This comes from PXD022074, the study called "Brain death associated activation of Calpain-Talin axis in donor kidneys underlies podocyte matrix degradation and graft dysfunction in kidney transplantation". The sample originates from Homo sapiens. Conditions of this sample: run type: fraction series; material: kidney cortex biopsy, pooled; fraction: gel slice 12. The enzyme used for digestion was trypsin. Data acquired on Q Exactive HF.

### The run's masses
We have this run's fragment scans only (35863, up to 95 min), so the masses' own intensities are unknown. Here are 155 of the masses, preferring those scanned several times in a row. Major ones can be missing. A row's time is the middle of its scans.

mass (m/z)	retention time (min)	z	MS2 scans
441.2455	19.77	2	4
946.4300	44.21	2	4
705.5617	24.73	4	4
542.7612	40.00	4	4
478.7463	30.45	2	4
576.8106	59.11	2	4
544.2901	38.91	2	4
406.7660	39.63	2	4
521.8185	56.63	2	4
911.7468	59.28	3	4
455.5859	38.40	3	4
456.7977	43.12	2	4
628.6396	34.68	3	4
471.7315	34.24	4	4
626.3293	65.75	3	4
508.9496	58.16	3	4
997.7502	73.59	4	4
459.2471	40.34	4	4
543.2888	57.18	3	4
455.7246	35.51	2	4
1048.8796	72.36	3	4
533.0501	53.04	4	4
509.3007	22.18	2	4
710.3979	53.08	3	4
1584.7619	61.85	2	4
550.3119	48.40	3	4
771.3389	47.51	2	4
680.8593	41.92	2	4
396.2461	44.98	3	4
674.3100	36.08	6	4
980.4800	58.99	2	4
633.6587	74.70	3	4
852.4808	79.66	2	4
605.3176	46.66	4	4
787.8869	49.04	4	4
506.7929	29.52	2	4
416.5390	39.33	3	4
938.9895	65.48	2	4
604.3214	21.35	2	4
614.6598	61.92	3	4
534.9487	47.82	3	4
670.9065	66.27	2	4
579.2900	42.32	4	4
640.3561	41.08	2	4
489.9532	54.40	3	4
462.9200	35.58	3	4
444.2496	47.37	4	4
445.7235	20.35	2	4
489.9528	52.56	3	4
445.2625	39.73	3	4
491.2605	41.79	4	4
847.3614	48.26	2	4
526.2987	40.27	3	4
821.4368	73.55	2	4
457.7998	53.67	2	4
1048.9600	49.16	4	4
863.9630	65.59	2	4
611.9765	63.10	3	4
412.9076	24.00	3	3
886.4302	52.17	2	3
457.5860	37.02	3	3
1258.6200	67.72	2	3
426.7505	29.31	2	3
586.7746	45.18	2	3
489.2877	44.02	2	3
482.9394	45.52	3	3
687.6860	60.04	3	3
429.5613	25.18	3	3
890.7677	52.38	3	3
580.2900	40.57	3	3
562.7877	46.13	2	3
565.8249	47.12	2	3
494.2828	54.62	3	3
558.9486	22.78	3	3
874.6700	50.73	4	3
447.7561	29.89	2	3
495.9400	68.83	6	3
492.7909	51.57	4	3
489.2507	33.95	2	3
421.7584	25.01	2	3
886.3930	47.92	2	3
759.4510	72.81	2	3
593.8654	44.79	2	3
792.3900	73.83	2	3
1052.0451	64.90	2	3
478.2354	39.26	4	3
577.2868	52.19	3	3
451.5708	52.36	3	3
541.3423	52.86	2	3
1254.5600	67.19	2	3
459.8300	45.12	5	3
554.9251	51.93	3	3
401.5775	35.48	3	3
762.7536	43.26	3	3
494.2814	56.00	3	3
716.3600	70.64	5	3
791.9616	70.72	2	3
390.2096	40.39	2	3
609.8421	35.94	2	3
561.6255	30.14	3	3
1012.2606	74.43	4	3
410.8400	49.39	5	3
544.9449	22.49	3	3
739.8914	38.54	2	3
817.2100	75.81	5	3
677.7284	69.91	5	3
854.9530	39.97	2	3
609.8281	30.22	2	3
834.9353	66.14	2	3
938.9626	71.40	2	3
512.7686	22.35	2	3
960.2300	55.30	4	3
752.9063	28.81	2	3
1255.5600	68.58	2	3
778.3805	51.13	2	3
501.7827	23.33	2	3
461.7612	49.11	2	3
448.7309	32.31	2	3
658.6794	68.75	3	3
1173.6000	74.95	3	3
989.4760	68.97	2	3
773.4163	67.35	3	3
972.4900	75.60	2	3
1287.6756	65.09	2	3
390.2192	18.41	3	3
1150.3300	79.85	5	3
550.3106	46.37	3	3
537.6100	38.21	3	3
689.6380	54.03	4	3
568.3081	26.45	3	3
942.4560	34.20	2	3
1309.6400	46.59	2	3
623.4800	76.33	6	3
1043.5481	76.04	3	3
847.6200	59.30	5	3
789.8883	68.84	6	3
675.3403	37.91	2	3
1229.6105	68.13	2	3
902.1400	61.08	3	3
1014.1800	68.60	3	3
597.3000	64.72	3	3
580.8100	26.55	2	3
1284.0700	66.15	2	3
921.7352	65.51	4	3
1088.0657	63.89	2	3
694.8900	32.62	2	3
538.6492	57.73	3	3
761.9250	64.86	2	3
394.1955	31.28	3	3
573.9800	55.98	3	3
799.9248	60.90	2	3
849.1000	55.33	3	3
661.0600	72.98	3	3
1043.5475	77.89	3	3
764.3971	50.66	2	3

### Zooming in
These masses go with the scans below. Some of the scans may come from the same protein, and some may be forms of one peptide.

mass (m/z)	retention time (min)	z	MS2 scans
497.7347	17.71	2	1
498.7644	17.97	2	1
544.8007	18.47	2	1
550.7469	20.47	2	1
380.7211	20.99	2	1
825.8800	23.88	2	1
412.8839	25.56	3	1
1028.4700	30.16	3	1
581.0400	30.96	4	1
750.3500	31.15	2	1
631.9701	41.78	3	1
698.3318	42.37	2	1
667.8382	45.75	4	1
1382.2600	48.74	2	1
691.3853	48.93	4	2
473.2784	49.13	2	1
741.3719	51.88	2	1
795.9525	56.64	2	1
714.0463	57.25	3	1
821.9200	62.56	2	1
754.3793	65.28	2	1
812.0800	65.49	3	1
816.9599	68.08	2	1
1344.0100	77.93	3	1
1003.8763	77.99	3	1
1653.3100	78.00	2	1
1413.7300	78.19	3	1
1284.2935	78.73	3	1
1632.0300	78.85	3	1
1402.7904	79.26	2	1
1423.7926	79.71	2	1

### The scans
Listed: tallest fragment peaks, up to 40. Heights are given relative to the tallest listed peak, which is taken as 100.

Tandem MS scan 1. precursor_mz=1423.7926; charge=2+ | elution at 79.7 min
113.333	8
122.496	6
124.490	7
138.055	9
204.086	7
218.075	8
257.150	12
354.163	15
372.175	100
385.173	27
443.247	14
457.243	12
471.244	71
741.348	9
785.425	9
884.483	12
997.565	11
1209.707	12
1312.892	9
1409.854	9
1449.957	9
Peptide matches:
1. (+42.01)-ITDVIPSEAINELTVLVLVNTIYFK	40%
Peak labels:
y3: 457.243
y6: 785.425
y7: 884.483
y8: 997.565
y10: 1209.707
y12: 1409.854
b2: 257.150
b3: 372.175
b4: 471.244
b3-H2O: 354.163
a4: 443.247
int(PSEA): 385.173

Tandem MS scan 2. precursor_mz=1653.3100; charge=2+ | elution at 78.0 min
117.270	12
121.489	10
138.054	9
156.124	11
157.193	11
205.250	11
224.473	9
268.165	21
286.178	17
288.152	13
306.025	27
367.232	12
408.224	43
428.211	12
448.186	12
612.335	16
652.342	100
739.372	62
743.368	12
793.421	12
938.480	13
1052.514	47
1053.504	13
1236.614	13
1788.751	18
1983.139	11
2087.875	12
Peptide matches:
1. ALTVSSAMQAGTVWINC(+57.02)YNALNAQSPFGGFK at M+2	45%
2. ALTVSSAMQAGTVWINC(+57.02)YN(+0.98)ALNAQSPFGGFK at M+1	5%
The extra dalton could be deamidation or an isotope peak.
Peak labels for the first candidate:
y4: 408.224
y6: 652.342
y7: 739.372
y9: 938.480
y10: 1052.514
y12: 1236.614
b3: 286.178
b3-H2O: 268.165
b4-H2O: 367.232
b7-H2O: 612.335
b8-H2O: 743.368

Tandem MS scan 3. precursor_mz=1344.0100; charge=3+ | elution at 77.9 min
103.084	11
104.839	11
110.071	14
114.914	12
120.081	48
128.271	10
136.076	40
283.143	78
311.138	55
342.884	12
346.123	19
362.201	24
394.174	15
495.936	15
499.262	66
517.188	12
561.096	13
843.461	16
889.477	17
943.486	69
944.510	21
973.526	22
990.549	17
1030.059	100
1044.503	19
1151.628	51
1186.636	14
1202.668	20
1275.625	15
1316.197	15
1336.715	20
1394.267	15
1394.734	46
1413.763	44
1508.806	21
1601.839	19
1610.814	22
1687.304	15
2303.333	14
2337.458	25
Peptide matches:
1. FYTEDGNWDLVGN(+0.98)NTPIFFIRDPILFPSFIHSQK at M+1	40%
2. FYTEDGNWDLVGNN(+0.98)TPIFFIRDPILFPSFIHSQK at M+1	35%
3. FYTEDGNWDLVGNNTPIFFIRDPILFPSFIHSQK at M+2	10%
The extra dalton could be deamidation or an isotope peak.
Peak labels for the first candidate:
y3: 362.201
y4: 499.262
y8: 943.486
y12: 1413.763
y19^2: 1151.628
y24^2: 1394.734
y26^2: 1508.806
y27^2: 1601.839
b2: 311.138
y10-NH3: 1186.636
y23-NH3^2: 1336.715
b3-H2O: 394.174
a2: 283.143
int(TED): 346.123
imm. H: 110.071
imm. F: 120.081
imm. Y: 136.076

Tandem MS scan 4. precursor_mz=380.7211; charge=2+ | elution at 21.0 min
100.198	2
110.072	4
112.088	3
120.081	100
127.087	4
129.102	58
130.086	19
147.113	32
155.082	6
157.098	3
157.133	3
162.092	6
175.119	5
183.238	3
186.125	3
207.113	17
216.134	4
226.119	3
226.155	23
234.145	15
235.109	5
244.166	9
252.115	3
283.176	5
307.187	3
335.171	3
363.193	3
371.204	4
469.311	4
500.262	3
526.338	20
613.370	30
Peptide matches:
1. FSGPKPK	85%
Peak labels:
y1: 147.113
y2: 244.166
y4: 469.311
y5: 526.338
y6: 613.370
y6^2: 307.187
b2: 235.109
y1-H2O: 129.102
y1-NH3: 130.086
y2-H2O: 226.155
a2: 207.113
int(GP-CO): 127.087
int(GP): 155.082
int(GPK): 283.176
imm. F: 120.081

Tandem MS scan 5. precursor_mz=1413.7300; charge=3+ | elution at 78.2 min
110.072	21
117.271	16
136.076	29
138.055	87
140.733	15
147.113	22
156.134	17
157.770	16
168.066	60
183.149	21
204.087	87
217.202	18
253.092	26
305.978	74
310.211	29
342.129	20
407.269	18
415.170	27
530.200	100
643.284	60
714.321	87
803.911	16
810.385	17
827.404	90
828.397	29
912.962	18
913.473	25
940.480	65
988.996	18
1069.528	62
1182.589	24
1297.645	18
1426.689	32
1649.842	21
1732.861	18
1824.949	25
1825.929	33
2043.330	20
Peptide matches:
1. YNHDIALLELDEPLVLNSYVTPIC(+57.02)IADKEYTN(+0.98)IFLK at M+1	75%
2. YNHDIALLELDEPLVLN(+0.98)SYVTPIC(+57.02)IADKEYTNIFLK at M+1	10%
Peak labels for the first candidate:
y1: 147.113
y3: 407.269
y15: 1825.929
y15^2: 913.473
y28^2: 1649.842
b3: 415.170
b4: 530.200
b5: 643.284
b6: 714.321
b7: 827.404
b8: 940.480
b9: 1069.528
b11: 1297.645
b12: 1426.689
b7-NH3: 810.385
int(HD): 253.092
int(PLV): 310.211
int(DEP): 342.129
imm. H: 110.072
imm. Y: 136.076

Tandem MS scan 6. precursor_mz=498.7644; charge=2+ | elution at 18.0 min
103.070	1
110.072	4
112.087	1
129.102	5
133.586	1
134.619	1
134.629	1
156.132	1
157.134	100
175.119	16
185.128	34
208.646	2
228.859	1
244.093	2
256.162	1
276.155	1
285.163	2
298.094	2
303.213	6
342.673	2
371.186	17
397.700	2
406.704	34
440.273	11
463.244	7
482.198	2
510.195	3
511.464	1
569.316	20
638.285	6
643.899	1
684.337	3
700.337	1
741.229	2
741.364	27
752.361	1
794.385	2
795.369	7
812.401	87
Peptide matches:
1. AIAGDEHKR	99%
Peak labels:
y1: 175.119
y2: 303.213
y3: 440.273
y4: 569.316
y4^2: 285.163
y5: 684.337
y5^2: 342.673
y6: 741.364
y6^2: 371.186
y7: 812.401
y7^2: 406.704
y8^2: 463.244
b2: 185.128
y4-H2O^2: 276.155
y7-H2O: 794.385
y7-NH3: 795.369
y7-H2O^2: 397.700
a2: 157.134
int(AGD): 244.093
imm. H: 110.072
imm. R-NH3: 112.087

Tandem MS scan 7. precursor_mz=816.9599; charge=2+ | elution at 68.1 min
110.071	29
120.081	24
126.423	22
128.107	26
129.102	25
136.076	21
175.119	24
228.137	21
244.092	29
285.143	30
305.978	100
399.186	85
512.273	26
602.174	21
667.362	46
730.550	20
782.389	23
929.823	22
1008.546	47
Peptide matches:
1. (+42.01)-LENLLLLDLQHNR	85%
Peak labels:
y1: 175.119
y5: 667.362
y6: 782.389
y8: 1008.546
b2: 285.143
b3: 399.186
b4: 512.273
a1: 128.107
int(EN): 244.092
imm. H: 110.071

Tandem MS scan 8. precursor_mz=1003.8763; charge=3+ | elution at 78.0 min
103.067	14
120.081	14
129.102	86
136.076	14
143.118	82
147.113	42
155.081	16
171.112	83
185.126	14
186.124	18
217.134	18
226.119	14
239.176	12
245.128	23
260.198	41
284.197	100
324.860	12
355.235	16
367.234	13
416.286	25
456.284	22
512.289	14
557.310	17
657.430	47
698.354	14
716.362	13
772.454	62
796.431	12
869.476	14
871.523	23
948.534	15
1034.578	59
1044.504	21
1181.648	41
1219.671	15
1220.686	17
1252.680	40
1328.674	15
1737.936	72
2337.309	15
Peptide matches:
1. AVLATMESLNGGKPFLQAFYVDLQGVIK	99%
Peak labels:
y1: 147.113
y2: 260.198
y4: 416.286
y6: 657.430
y7: 772.454
y8: 871.523
y9: 1034.578
y10: 1181.648
y11: 1252.680
y15: 1737.936
y15^2: 869.476
b2: 171.112
b3: 284.197
b4: 355.235
b5: 456.284
b7: 716.362
y1-H2O: 129.102
b7-H2O: 698.354
a2: 143.118
int(LA): 185.126
int(GK): 186.124
int(PF-CO): 217.134
int(PF): 245.128
int(PFLQA): 557.310
imm. F: 120.081
imm. Y: 136.076

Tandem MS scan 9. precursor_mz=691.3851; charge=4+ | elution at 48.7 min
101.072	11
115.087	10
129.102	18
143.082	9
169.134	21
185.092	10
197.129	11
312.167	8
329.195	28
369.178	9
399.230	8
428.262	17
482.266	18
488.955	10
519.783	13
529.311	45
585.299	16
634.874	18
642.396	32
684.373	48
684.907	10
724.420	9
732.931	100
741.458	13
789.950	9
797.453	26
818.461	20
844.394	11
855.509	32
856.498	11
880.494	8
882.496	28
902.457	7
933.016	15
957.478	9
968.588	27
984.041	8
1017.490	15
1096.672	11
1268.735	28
Peptide matches:
1. AAQKADVLTTGAGNPVGDKLNVITVGPR	99%
Peak labels:
y3: 329.195
y4: 428.262
y5: 529.311
y6: 642.396
y7: 741.458
y8: 855.509
y9: 968.588
y10: 1096.672
y12: 1268.735
y12^2: 634.874
y14^2: 732.931
y14^3: 488.955
y15^2: 789.950
y16^2: 818.461
y18^2: 882.496
y19^2: 933.016
b2: 143.082
b4: 399.230
b6: 585.299
b7: 684.373
b8: 797.453
y3-NH3: 312.167
y14-NH3^2: 724.420
b9-H2O: 880.494
b11-H2O^2: 519.783
a2: 115.087
int(PV-CO): 169.134
int(PV): 197.129
int(PVGD): 369.178
imm. Q: 101.072

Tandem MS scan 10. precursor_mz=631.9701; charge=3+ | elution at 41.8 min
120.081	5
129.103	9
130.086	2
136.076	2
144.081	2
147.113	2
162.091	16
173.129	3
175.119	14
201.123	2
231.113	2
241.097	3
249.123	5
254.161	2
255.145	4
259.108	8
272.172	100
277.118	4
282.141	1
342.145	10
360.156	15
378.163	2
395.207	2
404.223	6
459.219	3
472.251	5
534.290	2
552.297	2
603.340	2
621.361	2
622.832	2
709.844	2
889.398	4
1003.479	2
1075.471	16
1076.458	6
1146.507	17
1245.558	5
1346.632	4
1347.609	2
Peptide matches:
1. (+42.01)-FSTVAGESGSADTVRDPR	40%
Peak labels:
y1: 175.119
y2: 272.172
y13: 1346.632
b2: 277.118
b3: 378.163
y2-H2O: 254.161
y2-NH3: 255.145
b2-H2O: 259.108
b3-H2O: 360.156
b4-H2O: 459.219
a1: 162.091
a2: 249.123
int(TV-CO): 173.129
int(TV): 201.123
int(DTVR): 472.251
imm. F: 120.081

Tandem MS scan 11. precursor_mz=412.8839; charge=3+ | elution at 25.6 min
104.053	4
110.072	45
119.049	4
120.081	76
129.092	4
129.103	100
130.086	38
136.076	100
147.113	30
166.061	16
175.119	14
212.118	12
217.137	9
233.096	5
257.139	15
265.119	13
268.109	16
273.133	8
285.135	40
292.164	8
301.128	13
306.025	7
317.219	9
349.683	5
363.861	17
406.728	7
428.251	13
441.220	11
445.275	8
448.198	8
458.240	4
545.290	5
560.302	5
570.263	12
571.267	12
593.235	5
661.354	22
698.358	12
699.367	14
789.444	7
Peptide matches:
1. FHYKTDQGIK	99%
Peak labels:
y1: 147.113
y3: 317.219
y4: 445.275
y5: 560.302
y6: 661.354
y7: 789.444
y9^2: 545.290
y9^3: 363.861
b2: 285.135
b3: 448.198
y1-H2O: 129.103
y1-NH3: 130.086
y4-NH3: 428.251
a2: 257.139
int(HY-CO): 273.133
int(YK): 292.164
int(HY): 301.128
imm. H: 110.072
imm. F: 120.081
imm. Y: 136.076

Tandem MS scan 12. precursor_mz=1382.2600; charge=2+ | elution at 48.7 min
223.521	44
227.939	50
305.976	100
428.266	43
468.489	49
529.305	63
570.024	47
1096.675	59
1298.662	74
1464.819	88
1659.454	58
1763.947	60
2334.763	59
Peptide matches:
1. AAQKADVLTTGAGNPVGDKLNVITVGPR at M+1	60%
Peak labels:
y5: 529.305
y10: 1096.675
y18: 1763.947
b14: 1298.662

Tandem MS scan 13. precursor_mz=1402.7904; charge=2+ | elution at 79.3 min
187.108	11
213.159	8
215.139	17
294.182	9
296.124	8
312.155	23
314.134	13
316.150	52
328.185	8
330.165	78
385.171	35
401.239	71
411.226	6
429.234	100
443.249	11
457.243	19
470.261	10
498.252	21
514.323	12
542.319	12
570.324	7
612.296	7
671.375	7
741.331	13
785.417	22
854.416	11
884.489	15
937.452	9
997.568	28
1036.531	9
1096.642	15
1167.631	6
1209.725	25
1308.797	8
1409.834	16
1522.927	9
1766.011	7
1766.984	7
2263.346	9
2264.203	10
Peptide matches:
1. ITDVIPSEAINELTVLVLVNTIYFK	99%
Peak labels:
y2: 294.182
y3: 457.243
y4: 570.324
y5: 671.375
y6: 785.417
y7: 884.489
y8: 997.568
y9: 1096.642
y10: 1209.725
y11: 1308.797
y12: 1409.834
y13: 1522.927
y15: 1766.011
b2: 215.139
b3: 330.165
b4: 429.234
b5: 542.319
b3-H2O: 312.155
b4-H2O: 411.226
a4: 401.239
a5: 514.323
int(VI): 213.159
int(PSE-H2O): 296.124
int(PSE): 314.134
int(TDV): 316.150
int(DVI): 328.185
int(PSEA): 385.171
int(ELTV): 443.249
int(INEL): 470.261
int(PSEAI): 498.252
int(PSEAIN): 612.296

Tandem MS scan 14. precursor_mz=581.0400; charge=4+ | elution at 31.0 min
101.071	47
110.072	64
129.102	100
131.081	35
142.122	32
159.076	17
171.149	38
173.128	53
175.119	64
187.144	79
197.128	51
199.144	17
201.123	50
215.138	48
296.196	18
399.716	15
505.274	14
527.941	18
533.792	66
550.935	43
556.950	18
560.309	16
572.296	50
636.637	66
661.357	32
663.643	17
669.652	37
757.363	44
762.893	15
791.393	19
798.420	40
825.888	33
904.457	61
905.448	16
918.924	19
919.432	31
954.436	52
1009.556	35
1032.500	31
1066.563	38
Peptide matches:
1. ITVVAGEHNIEETEHTEQKR at M+1	85%
Peak labels:
y1: 175.119
y4: 560.309
y5: 661.357
y6: 798.420
y6^2: 399.716
y12^2: 757.363
y13^2: 825.888
y13^3: 550.935
y15^2: 918.924
y16^2: 954.436
y16^3: 636.637
y17^3: 669.652
b2: 215.138
b2-H2O: 197.128
b3-H2O: 296.196
b9-NH3: 904.457
a2: 187.144
int(VV-CO): 171.149
int(TV-CO): 173.128
int(VV): 199.144
int(TV): 201.123
imm. Q: 101.071
imm. H: 110.072
y15^2 isotope: 919.432

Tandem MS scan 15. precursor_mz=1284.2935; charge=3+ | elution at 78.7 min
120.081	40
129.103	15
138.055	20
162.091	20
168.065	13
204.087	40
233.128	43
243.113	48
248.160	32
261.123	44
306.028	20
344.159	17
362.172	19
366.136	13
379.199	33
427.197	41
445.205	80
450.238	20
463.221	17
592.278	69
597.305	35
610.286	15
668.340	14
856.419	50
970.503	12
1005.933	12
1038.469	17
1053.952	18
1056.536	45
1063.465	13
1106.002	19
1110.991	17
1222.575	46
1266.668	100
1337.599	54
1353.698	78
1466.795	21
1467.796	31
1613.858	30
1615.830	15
Peptide matches:
1. (+42.01)-FATTFYQHLADSKNDNDNIFLSPLSISTAFAMTK	90%
Peak labels:
y2: 248.160
y3: 379.199
y4: 450.238
y5: 597.305
y6: 668.340
y8: 856.419
y10: 1056.536
y12: 1266.668
y13: 1353.698
y14: 1466.795
y15: 1613.858
b2: 261.123
b3: 362.172
b4: 463.221
b5: 610.286
b8: 1038.469
b10: 1222.575
b11: 1337.599
b17^2: 1005.933
y1-H2O: 129.103
b2-H2O: 243.113
b3-H2O: 344.159
b4-H2O: 445.205
b5-H2O: 592.278
b18-H2O^2: 1053.952
b19-NH3^2: 1110.991
a1: 162.091
a2: 233.128
imm. F: 120.081
y14 isotope: 1467.796

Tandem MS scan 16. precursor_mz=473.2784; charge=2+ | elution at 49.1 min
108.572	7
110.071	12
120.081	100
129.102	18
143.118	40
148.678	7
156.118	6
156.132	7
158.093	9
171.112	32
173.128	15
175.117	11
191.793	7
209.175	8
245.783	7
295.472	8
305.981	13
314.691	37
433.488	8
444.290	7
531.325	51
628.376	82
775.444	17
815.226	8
Peptide matches: no reliable match

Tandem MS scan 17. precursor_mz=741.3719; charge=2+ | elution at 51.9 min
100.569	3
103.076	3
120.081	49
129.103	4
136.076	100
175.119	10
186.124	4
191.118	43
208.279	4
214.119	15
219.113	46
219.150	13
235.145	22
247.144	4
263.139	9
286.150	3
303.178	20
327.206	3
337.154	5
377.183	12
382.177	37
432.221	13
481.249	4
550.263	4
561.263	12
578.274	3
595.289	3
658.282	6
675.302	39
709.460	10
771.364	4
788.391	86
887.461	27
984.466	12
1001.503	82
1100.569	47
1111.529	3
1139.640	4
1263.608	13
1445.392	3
Peptide matches:
1. AFYVNVLNEEQR	99%
Peak labels:
y1: 175.119
y2: 303.178
y3: 432.221
y4: 561.263
y5: 675.302
y6: 788.391
y7: 887.461
y8: 1001.503
y9: 1100.569
b2: 219.113
b3: 382.177
b4: 481.249
b5: 595.289
y2-NH3: 286.150
y5-NH3: 658.282
y6-NH3: 771.364
a2: 191.118
int(VN-CO): 186.124
int(VN): 214.119
int(YV-CO): 235.145
int(YV): 263.139
int(NVL): 327.206
int(YVN): 377.183
imm. F: 120.081
imm. Y: 136.076

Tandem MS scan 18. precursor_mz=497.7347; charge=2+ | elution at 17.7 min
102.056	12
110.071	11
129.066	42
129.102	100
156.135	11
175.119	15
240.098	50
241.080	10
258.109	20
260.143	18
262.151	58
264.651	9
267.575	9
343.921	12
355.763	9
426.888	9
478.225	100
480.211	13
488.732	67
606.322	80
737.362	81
Peptide matches:
1. EQMKSESR	99%
Peak labels:
y1: 175.119
y2: 262.151
y4: 478.225
y5: 606.322
y6: 737.362
b2: 258.109
b2-H2O: 240.098
b2-NH3: 241.080
a1: 102.056
parent-H2O^2: 488.732
int(MK): 260.143

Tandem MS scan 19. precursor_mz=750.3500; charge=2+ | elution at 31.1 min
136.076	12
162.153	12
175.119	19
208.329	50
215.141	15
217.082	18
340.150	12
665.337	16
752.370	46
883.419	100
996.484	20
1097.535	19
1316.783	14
Peptide matches:
1. SEGETIMSSSMGKR	90%
Peak labels:
y1: 175.119
y6: 665.337
y7: 752.370
y8: 883.419
y9: 996.484
y10: 1097.535
b2: 217.082

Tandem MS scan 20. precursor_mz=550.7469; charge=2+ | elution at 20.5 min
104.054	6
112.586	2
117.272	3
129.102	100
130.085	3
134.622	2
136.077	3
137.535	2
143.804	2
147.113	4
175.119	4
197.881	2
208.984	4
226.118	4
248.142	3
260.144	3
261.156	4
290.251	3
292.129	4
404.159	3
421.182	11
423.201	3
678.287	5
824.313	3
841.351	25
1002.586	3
Peptide matches:
1. MKYQEC(+57.02)NK	99%
Peak labels:
y1: 147.113
y2: 261.156
y3: 421.182
y5: 678.287
y6: 841.351
b2: 260.144
y1-H2O: 129.102
y1-NH3: 130.085
y3-NH3: 404.159
imm. M: 104.054
imm. Y: 136.077

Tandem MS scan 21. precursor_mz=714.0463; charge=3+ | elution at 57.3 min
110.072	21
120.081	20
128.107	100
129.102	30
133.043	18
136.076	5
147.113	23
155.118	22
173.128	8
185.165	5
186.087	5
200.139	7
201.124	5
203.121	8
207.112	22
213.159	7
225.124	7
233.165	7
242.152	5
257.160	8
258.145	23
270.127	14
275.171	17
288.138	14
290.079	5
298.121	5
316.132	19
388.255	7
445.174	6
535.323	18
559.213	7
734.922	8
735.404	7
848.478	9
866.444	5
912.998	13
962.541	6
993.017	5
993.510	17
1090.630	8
Peptide matches:
1. (+42.01)-LC(+57.02)ENIAGHLKDAQIFIQK	45%
2. (+42.01)-LC(+57.02)ENIAGHLKDAQLFIQK	45%
Leucine and isoleucine cannot be told apart here.
Peak labels for the first candidate:
y1: 147.113
y2: 275.171
y3: 388.255
y4: 535.323
y9: 1090.630
y13^2: 734.922
y15^2: 848.478
y16^2: 912.998
y17^2: 993.017
b2: 316.132
b3: 445.174
b4: 559.213
y1-H2O: 129.102
y2-H2O: 257.160
y2-NH3: 258.145
b2-H2O: 298.121
a1: 128.107
a2: 288.138
int(C(+57.02)E): 290.079
imm. H: 110.072
imm. F: 120.081
imm. C(cam): 133.043

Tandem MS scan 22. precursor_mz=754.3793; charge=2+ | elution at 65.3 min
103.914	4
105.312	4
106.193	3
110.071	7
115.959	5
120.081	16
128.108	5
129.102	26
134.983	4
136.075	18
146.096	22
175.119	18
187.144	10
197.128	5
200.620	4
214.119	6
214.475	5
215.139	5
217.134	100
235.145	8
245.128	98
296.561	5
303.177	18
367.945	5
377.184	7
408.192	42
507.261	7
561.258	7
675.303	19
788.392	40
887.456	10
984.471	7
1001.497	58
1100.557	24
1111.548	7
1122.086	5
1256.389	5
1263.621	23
Against scan 17, this peptide measures about 26.01 Da heavier. Recurring here: that scan's y1, y2, y4, y5, y6, y7, y8 and y9. Moved by the same mass: scan 17's b2 to 245.128, b3 to 408.192, b4 to 507.261.
Peptide matches:
1. (+26.02)-AFYVNVLNEEQR	85%
Peak labels:
y1: 175.119
y2: 303.177
y4: 561.258
y5: 675.303
y6: 788.392
y7: 887.456
y8: 1001.497
y9: 1100.557
y10: 1263.621
b2: 245.128
b3: 408.192
b4: 507.261
y8-NH3: 984.471
a2: 217.134
int(VN): 214.119
int(YVN): 377.184
imm. F: 120.081
imm. Y: 136.075

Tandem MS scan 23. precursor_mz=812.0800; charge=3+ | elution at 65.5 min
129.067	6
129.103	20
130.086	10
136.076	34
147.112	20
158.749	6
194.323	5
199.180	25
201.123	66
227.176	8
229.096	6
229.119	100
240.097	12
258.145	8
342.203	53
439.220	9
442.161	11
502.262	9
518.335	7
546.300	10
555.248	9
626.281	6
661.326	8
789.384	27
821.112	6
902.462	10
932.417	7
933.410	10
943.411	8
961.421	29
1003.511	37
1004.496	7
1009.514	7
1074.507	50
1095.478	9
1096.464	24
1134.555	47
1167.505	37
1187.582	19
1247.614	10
Peptide matches:
1. (-17.03)-QQSDLDKYIILMTLQDRNEK	99%
Peak labels:
y1: 147.112
y4: 546.300
y5: 661.326
y6: 789.384
y7: 902.462
y8: 1003.511
y8^2: 502.262
y9: 1134.555
b2: 240.097
b4: 442.161
b5: 555.248
b8: 961.421
b9: 1074.507
b10: 1187.582
y1-H2O: 129.103
y1-NH3: 130.086
y2-H2O: 258.145
b8-H2O: 943.411
int(II-CO): 199.180
int(DL-CO): 201.123
int(II): 227.176
int(DL): 229.119
int(KYII): 518.335
imm. Y: 136.076

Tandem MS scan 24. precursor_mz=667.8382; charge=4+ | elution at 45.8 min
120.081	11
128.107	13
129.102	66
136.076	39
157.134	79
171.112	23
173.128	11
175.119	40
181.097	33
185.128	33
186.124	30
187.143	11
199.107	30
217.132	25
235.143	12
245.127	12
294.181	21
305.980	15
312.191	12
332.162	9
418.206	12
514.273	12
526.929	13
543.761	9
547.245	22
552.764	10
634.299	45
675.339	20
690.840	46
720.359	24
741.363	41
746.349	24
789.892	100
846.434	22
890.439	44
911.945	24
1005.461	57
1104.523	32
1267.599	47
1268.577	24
Peptide matches:
1. ALM(+15.99)TVGKEPFPTIYVDSQKENER	99%
Peak labels:
y1: 175.119
y3: 418.206
y4: 547.245
y5: 675.339
y7: 890.439
y8: 1005.461
y9: 1104.523
y9^2: 552.764
y10: 1267.599
y10^2: 634.299
y11^2: 690.840
y12^2: 741.363
y13^2: 789.892
y13^3: 526.929
y15^2: 911.945
b2: 185.128
b3: 332.162
b8: 846.434
y9-H2O^2: 543.761
b5-H2O: 514.273
a2: 157.134
int(PT-CO): 171.112
int(PT-H2O): 181.097
int(GK): 186.124
int(PT): 199.107
int(PF-CO): 217.132
int(PF): 245.127
int(PTI-H2O): 294.181
int(PTI): 312.191
imm. F: 120.081
imm. Y: 136.076

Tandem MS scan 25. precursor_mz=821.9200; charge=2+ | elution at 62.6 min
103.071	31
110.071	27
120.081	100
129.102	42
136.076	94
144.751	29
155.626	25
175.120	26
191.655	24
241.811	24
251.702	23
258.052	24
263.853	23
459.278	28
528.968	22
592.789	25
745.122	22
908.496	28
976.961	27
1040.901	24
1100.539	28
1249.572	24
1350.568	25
Peptide matches: unassigned

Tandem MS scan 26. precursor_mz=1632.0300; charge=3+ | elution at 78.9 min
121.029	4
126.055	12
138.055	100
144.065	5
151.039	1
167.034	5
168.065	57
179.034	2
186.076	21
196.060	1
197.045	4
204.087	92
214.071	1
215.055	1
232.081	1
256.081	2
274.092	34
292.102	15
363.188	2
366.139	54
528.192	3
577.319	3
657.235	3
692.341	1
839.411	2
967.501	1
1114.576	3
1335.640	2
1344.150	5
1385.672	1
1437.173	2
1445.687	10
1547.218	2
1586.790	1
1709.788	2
Peptide matches:
1. LGAC(+57.02)N(+2204.77)DTLQQLMEVFKFDTISEK at M+2	90%
Peak labels:
y3: 363.188
y5: 577.319
y6: 692.341
y7: 839.411
y8: 967.501
y9: 1114.576
y13: 1586.790
HexNAc fragment: 138.055
HexNAc fragment: 144.065
HexNAc-2H2O: 168.065
HexNAc-H2O: 186.076
HexNAc: 204.087
NeuAc-H2O: 274.092
NeuAc: 292.102
HexHexNAc: 366.139
Hex2HexNAc: 528.192
HexHexNAcNeuAc: 657.235
Y0^2: 1344.150
Y1^2: 1445.687
Y2^2: 1547.218

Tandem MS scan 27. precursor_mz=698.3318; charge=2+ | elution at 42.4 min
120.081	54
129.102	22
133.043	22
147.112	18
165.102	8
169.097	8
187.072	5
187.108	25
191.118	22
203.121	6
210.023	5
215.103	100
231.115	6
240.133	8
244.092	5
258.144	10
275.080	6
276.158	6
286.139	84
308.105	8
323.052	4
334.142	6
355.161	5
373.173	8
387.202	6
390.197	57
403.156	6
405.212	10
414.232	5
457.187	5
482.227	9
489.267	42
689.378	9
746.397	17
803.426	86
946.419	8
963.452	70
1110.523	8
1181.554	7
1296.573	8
Peptide matches:
1. VDAFC(+57.02)GGSIVNEK	99%
Peak labels:
y1: 147.112
y2: 276.158
y3: 390.197
y4: 489.267
y6: 689.378
y7: 746.397
y8: 803.426
y9: 963.452
y9^2: 482.227
y10: 1110.523
y11: 1181.554
y12: 1296.573
b2: 215.103
b3: 286.139
y1-H2O: 129.102
y3-NH3: 373.173
y9-NH3: 946.419
a2: 187.108
a3: 258.144
int(DA): 187.072
int(NE): 244.092
int(C(+57.02)GG): 275.080
int(FC(+57.02)): 308.105
int(SIVN): 414.232
imm. F: 120.081
imm. C(cam): 133.043

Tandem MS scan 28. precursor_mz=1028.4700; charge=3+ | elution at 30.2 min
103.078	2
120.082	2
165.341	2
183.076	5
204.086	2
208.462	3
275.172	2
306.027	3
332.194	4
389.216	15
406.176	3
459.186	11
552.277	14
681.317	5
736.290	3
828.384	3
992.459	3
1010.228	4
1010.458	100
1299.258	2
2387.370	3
Peptide matches: unidentified

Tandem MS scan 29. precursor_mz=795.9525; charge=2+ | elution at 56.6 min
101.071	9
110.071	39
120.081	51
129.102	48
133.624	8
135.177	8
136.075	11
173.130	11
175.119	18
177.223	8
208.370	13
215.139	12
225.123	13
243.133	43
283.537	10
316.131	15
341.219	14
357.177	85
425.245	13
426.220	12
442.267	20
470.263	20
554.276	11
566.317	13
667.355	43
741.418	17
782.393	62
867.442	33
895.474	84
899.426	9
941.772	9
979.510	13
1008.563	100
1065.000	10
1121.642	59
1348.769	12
Relative to scan 7, the neutral mass is about 42.01 Da lighter. Shared peaks include that scan's y1, y5, y6 and y8. Shifted by that mass: that scan's b2 to 243.133, b3 to 357.177, b4 to 470.263.
Peptide matches:
1. LENLLLLDLQHNR	99%
Peak labels:
y1: 175.119
y3: 426.220
y4: 554.276
y5: 667.355
y6: 782.393
y7: 895.474
y8: 1008.563
y9: 1121.642
y11: 1348.769
b2: 243.133
b3: 357.177
b4: 470.263
b2-H2O: 225.123
b5-NH3: 566.317
a2: 215.139
a4: 442.267
int(NLL): 341.219
imm. Q: 101.071
imm. H: 110.071

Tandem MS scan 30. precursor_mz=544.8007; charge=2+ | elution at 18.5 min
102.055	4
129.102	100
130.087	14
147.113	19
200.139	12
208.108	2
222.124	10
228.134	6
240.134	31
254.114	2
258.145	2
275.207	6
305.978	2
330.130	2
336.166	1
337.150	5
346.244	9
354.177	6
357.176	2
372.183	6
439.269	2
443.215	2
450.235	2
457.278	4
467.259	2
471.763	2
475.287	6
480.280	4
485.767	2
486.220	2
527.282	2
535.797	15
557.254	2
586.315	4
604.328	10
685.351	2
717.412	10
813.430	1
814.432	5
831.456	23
Peptide matches:
1. EKNLEEAKK	99%
Peak labels:
y1: 147.113
y2: 275.207
y3: 346.244
y4: 475.287
y5: 604.328
y6: 717.412
y7: 831.456
y8^2: 480.280
b2: 258.145
b3: 372.183
y1-H2O: 129.102
y1-NH3: 130.087
y4-H2O: 457.278
y5-H2O: 586.315
y7-NH3: 814.432
y8-NH3^2: 471.763
b2-H2O: 240.134
b3-H2O: 354.177
b4-H2O: 467.259
a1: 102.055
parent-H2O^2: 535.797
int(AK): 200.139
int(NL): 228.134
int(EEA): 330.130
int(NLE): 357.176
int(LEEA): 443.215
int(NLEE): 486.220

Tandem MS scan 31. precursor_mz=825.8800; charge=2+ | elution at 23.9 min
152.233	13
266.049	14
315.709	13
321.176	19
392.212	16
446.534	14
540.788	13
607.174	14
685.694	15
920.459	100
Peptide matches:
1. TNGDSQQPSSSGLASSK	60%
Peak labels:
y3: 321.176
y4: 392.212
y10: 920.459

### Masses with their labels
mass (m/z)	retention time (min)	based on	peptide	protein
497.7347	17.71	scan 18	EQMKSESR	NARS1
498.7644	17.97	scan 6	AIAGDEHKR	PPP5C
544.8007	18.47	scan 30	EKNLEEAKK	NARS1
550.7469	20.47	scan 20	MKYQEC(+57.02)NK	PPP5C
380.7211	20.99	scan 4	FSGPKPK	UGT8 (or a close relative)
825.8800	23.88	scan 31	TNGDSQQPSSSGLASSK (uncertain)	NUP50, if the peptide is right
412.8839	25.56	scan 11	FHYKTDQGIK	CAT
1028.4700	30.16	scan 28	no label	-
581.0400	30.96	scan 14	ITVVAGEHNIEETEHTEQKR at M+1	F9
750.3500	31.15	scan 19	SEGETIMSSSMGKR	ARCN1
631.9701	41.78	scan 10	(+42.01)-FSTVAGESGSADTVRDPR (only a guess)	CAT, if the peptide is right
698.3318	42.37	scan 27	VDAFC(+57.02)GGSIVNEK	F9
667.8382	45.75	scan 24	ALM(+15.99)TVGKEPFPTIYVDSQKENER	NARS1
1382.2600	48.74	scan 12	AAQKADVLTTGAGNPVGDKLNVITVGPR at M+1 (uncertain)	CAT, if the peptide is right
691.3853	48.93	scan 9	AAQKADVLTTGAGNPVGDKLNVITVGPR	CAT
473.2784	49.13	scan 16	no label	-
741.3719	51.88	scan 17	AFYVNVLNEEQR	CAT
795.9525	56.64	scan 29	LENLLLLDLQHNR	PRELP
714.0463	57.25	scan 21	(+42.01)-LC(+57.02)ENIAGHLKDAQIFIQK (I or L uncertain)	CAT
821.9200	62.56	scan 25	no label	-
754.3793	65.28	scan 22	(+26.02)-AFYVNVLNEEQR	CAT
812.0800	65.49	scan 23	(-17.03)-QQSDLDKYIILMTLQDRNEK	ME3
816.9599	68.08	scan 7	(+42.01)-LENLLLLDLQHNR	PRELP
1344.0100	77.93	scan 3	FYTEDGNWDLVGN(+0.98)NTPIFFIRDPILFPSFIHSQK at M+1 (uncertain)	CAT
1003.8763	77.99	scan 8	AVLATMESLNGGKPFLQAFYVDLQGVIK	ALDH1A2
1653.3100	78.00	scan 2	ALTVSSAMQAGTVWINC(+57.02)YNALNAQSPFGGFK at M+2 (only a guess)	ALDH1A2, if the peptide is right
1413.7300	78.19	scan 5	YNHDIALLELDEPLVLNSYVTPIC(+57.02)IADKEYTN(+0.98)IFLK at M+1 (uncertain)	F9
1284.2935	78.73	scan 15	(+42.01)-FATTFYQHLADSKNDNDNIFLSPLSISTAFAMTK	SERPINC1
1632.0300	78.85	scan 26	LGAC(+57.02)N(+2204.77)DTLQQLMEVFKFDTISEK at M+2	SERPINC1
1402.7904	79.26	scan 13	ITDVIPSEAINELTVLVLVNTIYFK	SERPINC1
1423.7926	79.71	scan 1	(+42.01)-ITDVIPSEAINELTVLVLVNTIYFK (only a guess)	SERPINC1, if the peptide is right

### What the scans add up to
- Scans 3, 9, 11, 17, 21 and 22: 5 peptides of Catalase (CAT, P04040). These scans cover residues 20-47, 136-169, 234-243, 445-456 and 459-476 of its 527 residues. Scans 10 and 12 may belong here too.
- Scans 5, 14 and 27: 3 peptides of Coagulation factor IX (F9, P00740). These scans cover residues 248-260, 275-294 and 312-347 of its 461 residues.
- Scans 6 and 20: 2 peptides of Serine/threonine-protein phosphatase 5 (PPP5C, P53041). These scans cover residues 134-141 and 151-159 of its 499 residues.
- Scans 13, 15 and 26: 3 peptides of Antithrombin-III (SERPINC1, P01008). These scans cover residues 90-146 and 230-254 of its 464 residues. Scan 1 may belong here too.
- Scans 18, 24 and 30: 3 peptides of Asparagine--tRNA ligase, cytoplasmic (NARS1, O43776). These scans cover residues 32-54, 73-80 and 92-100 of its 548 residues.